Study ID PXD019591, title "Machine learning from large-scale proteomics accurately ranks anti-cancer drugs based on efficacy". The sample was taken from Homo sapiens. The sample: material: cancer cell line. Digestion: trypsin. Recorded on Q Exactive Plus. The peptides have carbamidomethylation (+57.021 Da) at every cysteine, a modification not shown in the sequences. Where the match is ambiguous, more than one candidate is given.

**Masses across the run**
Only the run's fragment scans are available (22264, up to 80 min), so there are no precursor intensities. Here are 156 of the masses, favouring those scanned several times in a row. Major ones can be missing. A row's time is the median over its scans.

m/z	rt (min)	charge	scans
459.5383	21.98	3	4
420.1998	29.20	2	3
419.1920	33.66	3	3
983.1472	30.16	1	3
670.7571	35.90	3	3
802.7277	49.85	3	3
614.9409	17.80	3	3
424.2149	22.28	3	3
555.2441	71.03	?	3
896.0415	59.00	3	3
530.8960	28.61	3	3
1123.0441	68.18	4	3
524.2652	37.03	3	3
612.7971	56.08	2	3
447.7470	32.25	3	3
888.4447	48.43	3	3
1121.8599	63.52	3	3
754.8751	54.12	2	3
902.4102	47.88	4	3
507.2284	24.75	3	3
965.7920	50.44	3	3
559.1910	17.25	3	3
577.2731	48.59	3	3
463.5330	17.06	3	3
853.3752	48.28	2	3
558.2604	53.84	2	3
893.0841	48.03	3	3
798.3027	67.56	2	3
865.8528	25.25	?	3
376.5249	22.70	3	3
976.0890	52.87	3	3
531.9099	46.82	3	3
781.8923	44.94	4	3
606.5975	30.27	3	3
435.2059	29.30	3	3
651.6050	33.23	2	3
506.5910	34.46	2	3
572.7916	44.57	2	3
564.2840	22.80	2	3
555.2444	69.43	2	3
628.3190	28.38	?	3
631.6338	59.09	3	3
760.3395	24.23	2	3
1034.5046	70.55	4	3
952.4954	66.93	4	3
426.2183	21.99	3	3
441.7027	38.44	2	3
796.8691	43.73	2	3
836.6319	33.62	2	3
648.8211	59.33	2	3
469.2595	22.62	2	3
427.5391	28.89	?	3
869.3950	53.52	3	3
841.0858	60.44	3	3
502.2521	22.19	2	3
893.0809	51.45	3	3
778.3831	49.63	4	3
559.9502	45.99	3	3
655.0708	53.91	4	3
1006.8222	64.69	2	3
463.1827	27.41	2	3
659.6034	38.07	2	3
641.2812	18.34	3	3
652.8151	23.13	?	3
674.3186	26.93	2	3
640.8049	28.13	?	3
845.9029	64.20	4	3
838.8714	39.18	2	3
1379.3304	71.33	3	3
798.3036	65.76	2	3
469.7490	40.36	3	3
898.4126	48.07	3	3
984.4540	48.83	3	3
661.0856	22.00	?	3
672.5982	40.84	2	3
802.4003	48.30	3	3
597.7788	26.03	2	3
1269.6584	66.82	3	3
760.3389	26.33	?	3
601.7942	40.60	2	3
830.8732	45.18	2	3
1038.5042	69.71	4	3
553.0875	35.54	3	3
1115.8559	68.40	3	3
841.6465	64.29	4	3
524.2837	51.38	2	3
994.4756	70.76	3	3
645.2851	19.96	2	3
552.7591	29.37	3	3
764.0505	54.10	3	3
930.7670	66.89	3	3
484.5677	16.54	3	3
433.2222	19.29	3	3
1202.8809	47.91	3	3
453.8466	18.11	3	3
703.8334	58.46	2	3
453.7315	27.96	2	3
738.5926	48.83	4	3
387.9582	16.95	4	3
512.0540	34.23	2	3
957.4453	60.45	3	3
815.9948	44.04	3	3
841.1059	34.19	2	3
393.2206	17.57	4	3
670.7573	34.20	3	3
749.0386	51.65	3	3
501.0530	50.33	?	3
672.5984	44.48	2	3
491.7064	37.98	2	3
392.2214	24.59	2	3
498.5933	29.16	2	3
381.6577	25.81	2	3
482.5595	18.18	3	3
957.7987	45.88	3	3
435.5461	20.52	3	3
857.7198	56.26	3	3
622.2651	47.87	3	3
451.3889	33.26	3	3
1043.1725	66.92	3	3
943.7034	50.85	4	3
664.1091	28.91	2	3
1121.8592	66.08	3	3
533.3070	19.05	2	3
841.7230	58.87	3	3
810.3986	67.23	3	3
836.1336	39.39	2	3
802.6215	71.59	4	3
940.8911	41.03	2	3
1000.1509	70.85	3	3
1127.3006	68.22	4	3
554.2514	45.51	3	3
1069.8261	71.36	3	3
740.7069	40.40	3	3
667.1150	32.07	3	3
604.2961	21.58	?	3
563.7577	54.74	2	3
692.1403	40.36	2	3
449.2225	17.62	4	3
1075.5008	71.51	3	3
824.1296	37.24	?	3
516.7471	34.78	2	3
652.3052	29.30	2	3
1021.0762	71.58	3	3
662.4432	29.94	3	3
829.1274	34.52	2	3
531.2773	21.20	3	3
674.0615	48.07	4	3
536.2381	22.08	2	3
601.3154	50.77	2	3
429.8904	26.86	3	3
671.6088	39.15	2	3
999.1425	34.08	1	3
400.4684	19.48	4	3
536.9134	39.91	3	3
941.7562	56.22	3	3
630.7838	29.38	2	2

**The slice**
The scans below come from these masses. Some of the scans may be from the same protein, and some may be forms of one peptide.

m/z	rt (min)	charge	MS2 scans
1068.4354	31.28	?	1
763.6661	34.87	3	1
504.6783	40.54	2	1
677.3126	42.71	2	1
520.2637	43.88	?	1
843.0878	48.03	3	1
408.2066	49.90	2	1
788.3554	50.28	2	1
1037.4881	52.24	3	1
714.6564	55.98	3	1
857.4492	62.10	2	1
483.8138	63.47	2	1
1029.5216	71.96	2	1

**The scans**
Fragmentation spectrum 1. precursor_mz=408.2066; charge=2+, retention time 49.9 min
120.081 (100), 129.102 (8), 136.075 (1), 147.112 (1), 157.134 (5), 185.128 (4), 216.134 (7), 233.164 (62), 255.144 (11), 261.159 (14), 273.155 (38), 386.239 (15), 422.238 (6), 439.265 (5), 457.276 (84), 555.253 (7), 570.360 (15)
Fragment assignments:
y1 +K: 147.112
b2 +FL: 261.159
b4 +LT(ph): 555.253
y1-H2O: 129.102
y6-H3PO4: 570.360
b4-H3PO4: 457.276
a2: 233.164
imm(F): 120.081
Putative peptide: FLLT(ph)GGK [99%]
Source protein: Huntingtin (HTT, P42858)

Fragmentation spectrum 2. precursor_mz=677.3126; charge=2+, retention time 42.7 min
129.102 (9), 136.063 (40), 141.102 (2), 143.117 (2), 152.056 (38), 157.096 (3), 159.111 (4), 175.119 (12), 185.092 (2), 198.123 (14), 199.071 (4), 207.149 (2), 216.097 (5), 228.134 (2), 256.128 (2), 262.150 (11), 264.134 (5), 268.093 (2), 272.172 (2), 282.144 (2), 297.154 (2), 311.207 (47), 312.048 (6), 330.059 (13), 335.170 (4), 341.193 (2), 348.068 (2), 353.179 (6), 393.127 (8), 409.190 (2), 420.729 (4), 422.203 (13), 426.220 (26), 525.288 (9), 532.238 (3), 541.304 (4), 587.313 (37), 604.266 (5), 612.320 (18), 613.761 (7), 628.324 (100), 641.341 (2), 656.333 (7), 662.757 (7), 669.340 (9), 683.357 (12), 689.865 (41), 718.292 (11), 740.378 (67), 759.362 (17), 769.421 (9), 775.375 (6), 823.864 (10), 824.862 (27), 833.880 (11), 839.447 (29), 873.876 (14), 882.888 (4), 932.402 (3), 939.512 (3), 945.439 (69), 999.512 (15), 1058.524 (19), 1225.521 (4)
Fragment assignments:
y1 +R: 175.119
y2 +S: 262.150
y5 +PVE: 587.313
y7 +GD: 759.362
y8 +W: 945.439
y9 +L: 1058.524
b2-H3PO4: 198.123
b3-H3PO4: 311.207
b6-H3PO4: 669.340
b6-H3PO4++: 335.170
prec-H3PO4++: 628.324
Putative peptide: S(ph)KLWGDPVESR [99%]
Source protein: SH3 and multiple ankyrin repeat domains protein 3 (SHANK3, Q9BYB0)

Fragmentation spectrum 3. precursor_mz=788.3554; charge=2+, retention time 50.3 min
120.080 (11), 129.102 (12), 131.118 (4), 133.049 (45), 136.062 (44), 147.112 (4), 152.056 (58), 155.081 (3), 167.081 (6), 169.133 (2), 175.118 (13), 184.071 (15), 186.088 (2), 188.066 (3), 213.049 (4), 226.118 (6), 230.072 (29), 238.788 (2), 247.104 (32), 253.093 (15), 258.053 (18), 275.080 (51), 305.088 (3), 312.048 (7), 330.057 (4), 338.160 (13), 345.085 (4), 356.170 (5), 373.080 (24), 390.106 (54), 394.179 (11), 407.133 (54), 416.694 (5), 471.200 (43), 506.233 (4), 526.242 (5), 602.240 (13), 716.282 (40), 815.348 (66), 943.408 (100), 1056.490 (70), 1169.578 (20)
Fragment assignments:
y2 +NN: 247.104
y3 +C: 407.133
b3 +AFH: 356.170
b4 +D: 471.200
b5 +M: 602.240
b7 +GG: 716.282
b8 +V: 815.348
b9 +Q: 943.408
b10 +L: 1056.490
b11 +I: 1169.578
y3-NH3: 390.106
b3-H2O: 338.160
internal-HD: 253.093
internal-CN: 275.080
imm(F): 120.080
Putative peptide: AFHDMGGVQLICNN [99%]
Source protein: Dual E2 ubiquitin-conjugating enzyme/E3 ubiquitin-protein ligase BIRC6 (BIRC6, Q9NR09)

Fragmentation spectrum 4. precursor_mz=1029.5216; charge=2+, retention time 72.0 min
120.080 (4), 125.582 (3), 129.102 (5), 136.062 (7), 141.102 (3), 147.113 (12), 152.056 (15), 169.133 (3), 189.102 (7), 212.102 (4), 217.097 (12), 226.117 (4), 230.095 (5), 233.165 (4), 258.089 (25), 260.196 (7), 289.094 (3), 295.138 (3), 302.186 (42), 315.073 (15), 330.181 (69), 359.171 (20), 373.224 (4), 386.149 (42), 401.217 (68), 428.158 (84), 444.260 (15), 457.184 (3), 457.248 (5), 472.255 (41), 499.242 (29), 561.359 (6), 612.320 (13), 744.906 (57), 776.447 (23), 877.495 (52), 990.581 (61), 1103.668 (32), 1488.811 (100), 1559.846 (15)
Fragment assignments:
y1 +K: 147.113
y2 +L: 260.196
y5 +STL: 561.359
y7 +NT: 776.447
y8 +T: 877.495
y9 +I: 990.581
y10 +I: 1103.668
y13 +PCQ: 1488.811
y13++: 744.906
y14 +A: 1559.846
b2 +S(ph)F: 315.073
b3 +I: 428.158
y1-H2O: 129.102
b2-H3PO4: 217.097
b3-H3PO4: 330.181
b4-H3PO4: 401.217
b5-H3PO4: 472.255
internal-PC-CO: 230.095
internal-PC: 258.089
internal-CQ: 289.094
internal-PCQ: 386.149
internal-APCQ: 457.184
internal-PCQII: 612.320
imm(F): 120.080
Putative peptide: S(ph)FIAAPCQIITNTSTLLK [99%]
Source protein: Shugoshin 1 (SGO1, Q5FBB7)

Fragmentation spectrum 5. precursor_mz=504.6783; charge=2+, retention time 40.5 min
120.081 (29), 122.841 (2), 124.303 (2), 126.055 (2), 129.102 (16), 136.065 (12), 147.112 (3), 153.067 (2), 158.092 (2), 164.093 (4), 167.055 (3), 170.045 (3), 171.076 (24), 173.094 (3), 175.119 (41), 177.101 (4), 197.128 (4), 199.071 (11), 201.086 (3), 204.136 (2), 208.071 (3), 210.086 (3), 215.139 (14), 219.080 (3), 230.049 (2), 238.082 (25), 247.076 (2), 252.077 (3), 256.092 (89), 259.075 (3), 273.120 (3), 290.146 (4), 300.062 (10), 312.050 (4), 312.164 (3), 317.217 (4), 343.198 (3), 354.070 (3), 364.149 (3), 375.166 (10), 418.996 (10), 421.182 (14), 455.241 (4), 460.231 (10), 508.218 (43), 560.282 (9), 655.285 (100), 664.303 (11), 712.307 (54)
Fragment assignments:
y1 +R: 175.119
y2 +D: 290.146
y3 +M: 421.182
y4 +S: 508.218
y5 +F: 655.285
y6 +G: 712.307
b3 +S(ph)EG: 354.070
y1-NH3: 158.092
y2-NH3: 273.120
b2-H3PO4: 199.071
b3-H3PO4: 256.092
internal-SM: 219.080
internal-MD: 247.076
imm(F): 120.081
Putative peptide: S(ph)EGFSMDR [99%]
Source protein: Hepatoma-derived growth factor-related protein 2 (HDGFL2, Q7Z4V5)

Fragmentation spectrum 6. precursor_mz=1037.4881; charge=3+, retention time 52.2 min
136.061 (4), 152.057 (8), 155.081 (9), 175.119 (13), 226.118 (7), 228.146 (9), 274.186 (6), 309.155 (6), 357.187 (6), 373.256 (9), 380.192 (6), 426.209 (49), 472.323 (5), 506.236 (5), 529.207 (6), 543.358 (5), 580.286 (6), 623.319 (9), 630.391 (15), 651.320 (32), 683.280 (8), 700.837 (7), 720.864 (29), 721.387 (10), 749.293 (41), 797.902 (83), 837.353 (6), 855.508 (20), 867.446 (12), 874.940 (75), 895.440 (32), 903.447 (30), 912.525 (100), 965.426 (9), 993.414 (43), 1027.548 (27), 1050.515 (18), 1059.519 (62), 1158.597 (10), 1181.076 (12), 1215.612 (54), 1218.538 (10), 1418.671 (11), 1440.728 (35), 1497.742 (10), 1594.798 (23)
Fragment assignments:
y1 +R: 175.119
y2 +V: 274.186
y3 +V: 373.256
y4 +V: 472.323
y5 +A: 543.358
y6 +S: 630.391
y9 +PGA: 855.508
y10 +G: 912.525
y11 +D: 1027.548
y12 +M: 1158.597
y13 +G: 1215.612
y16 +PGA: 1440.728
y16++: 720.864
y17 +G: 1497.742
y18 +P: 1594.798
y18++: 797.902
y20++ +PG: 874.940
y21++ +G: 903.447
y25++: 1059.519
b2 +RA: 228.146
b3 +E: 357.187
b7: 749.293
b9 +PF: 993.414
b12 +PGA: 1218.538
y25-H2O++: 1050.515
b4-H3PO4: 426.209
b6-H3PO4: 580.286
b7-H3PO4: 651.320
b9-H3PO4: 895.440
b16-H3PO4: 1418.671
a9: 965.426
internal-PG: 155.081
internal-PGA: 226.118
internal-GPGP: 309.155
internal-PGPGA: 380.192
internal-PGAGMD: 529.207
Putative peptide: RAES(ph)PGAPFPGASGPGPGPGAGMDGPGASAVVVR [99%]
Source protein: SH3 and multiple ankyrin repeat domains protein 3 (SHANK3, Q9BYB0)

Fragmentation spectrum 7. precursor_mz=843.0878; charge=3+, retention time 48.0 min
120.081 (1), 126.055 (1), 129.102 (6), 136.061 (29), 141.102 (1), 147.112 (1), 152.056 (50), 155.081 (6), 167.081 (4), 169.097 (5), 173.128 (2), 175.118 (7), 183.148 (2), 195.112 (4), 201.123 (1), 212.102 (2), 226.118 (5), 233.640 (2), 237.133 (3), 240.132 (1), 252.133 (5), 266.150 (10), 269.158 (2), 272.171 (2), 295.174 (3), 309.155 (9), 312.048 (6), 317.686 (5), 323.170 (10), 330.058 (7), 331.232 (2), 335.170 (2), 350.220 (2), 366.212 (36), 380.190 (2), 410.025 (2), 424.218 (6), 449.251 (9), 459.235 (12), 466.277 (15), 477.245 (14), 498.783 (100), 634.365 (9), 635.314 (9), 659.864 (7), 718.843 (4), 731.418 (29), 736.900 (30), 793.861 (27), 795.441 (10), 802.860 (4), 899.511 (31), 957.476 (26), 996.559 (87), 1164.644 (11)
Fragment assignments:
y1 +R: 175.118
y2 +P: 272.171
y4 +PP: 466.277
y4++: 233.640
y5++ +A: 269.158
y6 +P: 634.365
y6++: 317.686
y7 +P: 731.418
y7++: 366.212
y9 +PA: 899.511
y10 +P: 996.559
y10++: 498.783
y12 +PA: 1164.644
y14++ +PG: 659.864
y16++ +PG: 736.900
b2 +IS: 201.123
y4-NH3: 449.251
b5-H3PO4: 424.218
b8-H3PO4: 635.314
b12-H3PO4: 957.476
a2: 173.128
internal-PA-CO: 141.102
internal-GP: 155.081
internal-PA: 169.097
internal-PP: 195.112
internal-GPG: 212.102
internal-GPA: 226.118
internal-PGP: 252.133
internal-PAP: 266.150
internal-PGGP: 309.155
internal-PGPA: 323.170
internal-PGPAPG: 477.245
Putative peptide: ISPS(ph)GPGGPGPAPGPGPAPPAPPAPPPR [65%]; IS(ph)PSGPGGPGPAPGPGPAPPAPPAPPPR [30%]
The site of the modification is ambiguous.
Source protein: SH3 and multiple ankyrin repeat domains protein 3 (SHANK3, Q9BYB0)

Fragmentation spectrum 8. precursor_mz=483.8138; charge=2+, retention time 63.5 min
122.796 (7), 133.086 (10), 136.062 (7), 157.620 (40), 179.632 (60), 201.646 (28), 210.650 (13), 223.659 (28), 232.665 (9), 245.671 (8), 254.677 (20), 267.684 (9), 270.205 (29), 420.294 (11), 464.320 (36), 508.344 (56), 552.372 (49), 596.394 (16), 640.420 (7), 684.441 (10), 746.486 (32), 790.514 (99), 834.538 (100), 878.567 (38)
Fragment assignments:
b5: 596.394
Putative peptide: LVINRVPR [35%]; other [65%]
Source protein: EARP and GARP complex-interacting protein 1 (EIPR1, Q53HC9), if the peptide is right

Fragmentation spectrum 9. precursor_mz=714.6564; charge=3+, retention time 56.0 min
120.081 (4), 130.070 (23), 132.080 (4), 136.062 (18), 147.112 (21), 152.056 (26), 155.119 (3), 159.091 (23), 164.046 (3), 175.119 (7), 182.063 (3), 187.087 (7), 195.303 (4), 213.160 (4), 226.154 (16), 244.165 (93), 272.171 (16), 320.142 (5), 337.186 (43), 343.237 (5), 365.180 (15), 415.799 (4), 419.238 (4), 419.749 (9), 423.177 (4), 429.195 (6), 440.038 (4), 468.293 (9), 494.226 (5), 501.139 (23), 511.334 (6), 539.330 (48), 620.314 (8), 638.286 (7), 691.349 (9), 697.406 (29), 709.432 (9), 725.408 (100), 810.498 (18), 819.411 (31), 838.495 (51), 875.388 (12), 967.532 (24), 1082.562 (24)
Fragment assignments:
y1 +K: 147.112
y2 +P: 244.165
y5++ +S(ph)DI: 320.142
b4: 468.293
b5 +A: 539.330
b6 +W: 725.408
b7 +L: 838.495
b7++: 419.749
b8 +E: 967.532
b9 +D: 1082.562
y2-H2O: 226.154
y8-H3PO4: 875.388
a5: 511.334
a7: 810.498
imm(W): 159.091
Putative peptide: RPTLAWLEDSSSCS(ph)DIPK [40%]; RPTLAWLEDSSS(ph)CSDIPK [35%]; RPTLAWLEDSS(ph)SCSDIPK [20%]; RPTLAWLEDS(ph)SSCSDIPK [5%]
The site of the modification is ambiguous.
Source protein: Dual E2 ubiquitin-conjugating enzyme/E3 ubiquitin-protein ligase BIRC6 (BIRC6, Q9NR09)

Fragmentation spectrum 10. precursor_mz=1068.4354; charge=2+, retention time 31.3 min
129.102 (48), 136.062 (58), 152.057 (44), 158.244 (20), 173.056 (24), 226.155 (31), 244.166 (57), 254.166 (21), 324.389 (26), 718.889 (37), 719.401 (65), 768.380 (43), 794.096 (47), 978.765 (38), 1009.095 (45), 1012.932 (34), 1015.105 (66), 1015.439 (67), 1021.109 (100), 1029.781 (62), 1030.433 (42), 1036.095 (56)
Fragment assignments:
y2 +PK: 244.166
b2 +KP: 226.155
y1-H2O: 129.102
Putative peptide: KPLSLAGDEET(ph)ECQSS(ph)PK [25%]; KPLSLAGDEETECQS(ph)S(ph)PK [20%]; KPLS(ph)LAGDEETECQSS(ph)PK [5%]; KPLSLAGDEET(ph)ECQS(ph)SPK [5%]; other [45%]
The site of the modification is ambiguous.
Source protein: tRNA 2'-phosphotransferase 1 (TRPT1, Q86TN4), if the peptide is right

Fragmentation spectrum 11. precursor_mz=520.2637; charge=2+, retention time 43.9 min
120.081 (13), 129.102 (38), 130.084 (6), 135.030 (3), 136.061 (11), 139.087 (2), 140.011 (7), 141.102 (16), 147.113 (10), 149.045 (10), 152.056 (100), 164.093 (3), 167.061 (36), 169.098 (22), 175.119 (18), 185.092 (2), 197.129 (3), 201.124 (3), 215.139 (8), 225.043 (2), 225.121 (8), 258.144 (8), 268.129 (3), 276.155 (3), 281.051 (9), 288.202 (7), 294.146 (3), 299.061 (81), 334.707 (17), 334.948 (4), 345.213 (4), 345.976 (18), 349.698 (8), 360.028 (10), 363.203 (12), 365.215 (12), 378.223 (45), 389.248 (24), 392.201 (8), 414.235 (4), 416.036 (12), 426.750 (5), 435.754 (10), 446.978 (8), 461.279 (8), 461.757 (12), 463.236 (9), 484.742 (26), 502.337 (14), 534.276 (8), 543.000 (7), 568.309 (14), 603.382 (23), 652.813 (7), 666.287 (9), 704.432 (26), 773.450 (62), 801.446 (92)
Fragment assignments:
y1 +R: 175.119
y2 +L: 288.202
y3 +T: 389.248
y4 +L: 502.337
y5 +T: 603.382
y6 +T: 704.432
y8++ +PS(ph): 484.742
b2 +AP: 169.098
y7-H3PO4: 773.450
y8-H3PO4++: 435.754
a2: 141.102
Putative peptide: APS(ph)TTLTLR [98%]
Source protein: SH3 and multiple ankyrin repeat domains protein 3 (SHANK3, Q9BYB0)

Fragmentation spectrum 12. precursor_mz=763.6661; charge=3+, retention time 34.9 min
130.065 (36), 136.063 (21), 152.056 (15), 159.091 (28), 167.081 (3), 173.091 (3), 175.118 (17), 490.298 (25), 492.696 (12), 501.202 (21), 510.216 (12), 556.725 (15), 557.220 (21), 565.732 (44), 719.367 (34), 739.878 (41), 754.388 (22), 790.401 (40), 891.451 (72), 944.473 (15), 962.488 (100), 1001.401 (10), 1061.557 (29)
Fragment assignments:
y1 +R: 175.118
y4 +TTL: 490.298
y6 +ND: 719.367
y7 +A: 790.401
y8 +T: 891.451
y9 +A: 962.488
y10 +V: 1061.557
b17++: 1001.401
y9-H2O: 944.473
b9-H3PO4++: 565.732
internal-AT: 173.091
imm(W): 159.091
Putative peptide: WS(ph)PHHNCTQVATANDTTLR [85%]; WSPHHNCT(ph)QVATANDTTLR [5%]
The site of the modification is ambiguous.
Source protein: EARP and GARP complex-interacting protein 1 (EIPR1, Q53HC9)

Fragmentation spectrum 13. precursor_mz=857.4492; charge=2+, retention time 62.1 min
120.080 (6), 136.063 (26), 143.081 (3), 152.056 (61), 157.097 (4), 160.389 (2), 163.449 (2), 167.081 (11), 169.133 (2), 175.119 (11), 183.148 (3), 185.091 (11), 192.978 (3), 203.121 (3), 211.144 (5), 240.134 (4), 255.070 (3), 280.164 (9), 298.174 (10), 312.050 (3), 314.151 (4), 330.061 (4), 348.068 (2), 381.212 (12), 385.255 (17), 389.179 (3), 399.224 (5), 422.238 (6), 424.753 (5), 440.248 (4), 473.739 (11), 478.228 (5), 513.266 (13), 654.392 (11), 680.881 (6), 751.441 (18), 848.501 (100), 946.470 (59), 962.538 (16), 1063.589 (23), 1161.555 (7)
Fragment assignments:
y1 +R: 175.119
y3 +PI: 385.255
y8: 946.470
y8++: 473.739
y10 +TN: 1161.555
b2 +AA: 143.081
b5 +LPS: 440.248
b10: 962.538
y7-H3PO4: 751.441
y8-H3PO4: 848.501
y8-H3PO4++: 424.753
y10-H3PO4: 1063.589
y13-H3PO4++: 680.881
b5-H2O: 422.238
internal-PS-CO: 157.097
internal-PS-H2O: 167.081
internal-LP-CO: 183.148
internal-PS: 185.091
internal-LP: 211.144
internal-LPS-H2O: 280.164
internal-LPS: 298.174
internal-PSLT: 399.224
internal-PSLTN: 513.266
Putative peptide: AALPSLTNPPSLS(ph)PIR [80%]; AALPSLTNPPS(ph)LSPIR [15%]
The site of the modification is ambiguous.
Source protein: Huntingtin (HTT, P42858)

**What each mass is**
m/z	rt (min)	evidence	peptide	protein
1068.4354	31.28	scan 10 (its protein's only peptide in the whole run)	KPLSLAGDEET(ph)ECQSS(ph)PK (only a guess)	TRPT1, if the peptide is right (rests on one peptide)
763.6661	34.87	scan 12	WS(ph)PHHNCTQVATANDTTLR (site uncertain)	EIPR1
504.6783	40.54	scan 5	S(ph)EGFSMDR	HDGFL2
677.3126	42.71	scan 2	S(ph)KLWGDPVESR	SHANK3
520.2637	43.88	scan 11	APS(ph)TTLTLR	SHANK3
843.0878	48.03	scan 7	ISPS(ph)GPGGPGPAPGPGPAPPAPPAPPPR (site uncertain)	SHANK3
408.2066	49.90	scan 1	FLLT(ph)GGK	HTT
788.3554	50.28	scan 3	AFHDMGGVQLICNN	BIRC6
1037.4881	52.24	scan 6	RAES(ph)PGAPFPGASGPGPGPGAGMDGPGASAVVVR	SHANK3
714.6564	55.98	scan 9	RPTLAWLEDSSSCS(ph)DIPK (site uncertain)	BIRC6
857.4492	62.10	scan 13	AALPSLTNPPSLS(ph)PIR (site uncertain)	HTT
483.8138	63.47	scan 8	LVINRVPR (only a guess)	EIPR1, if the peptide is right
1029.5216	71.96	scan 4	S(ph)FIAAPCQIITNTSTLLK	SGO1

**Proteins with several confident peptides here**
- Scans 1 and 13: 2 peptides of Huntingtin (HTT, P42858). These scans cover residues 692-698 and 1167-1182 of its 3142 residues.
- Scans 2, 6, 7 and 11: 4 peptides of SH3 and multiple ankyrin repeat domains protein 3 (SHANK3, Q9BYB0). These scans cover residues 54-87, 509-536, 759-767 and 1546-1556 of its 1806 residues.
- Scans 3 and 9: 2 peptides of Dual E2 ubiquitin-conjugating enzyme/E3 ubiquitin-protein ligase BIRC6 (BIRC6, Q9NR09). These scans cover residues 451-468 and 3097-3110 of its 4857 residues.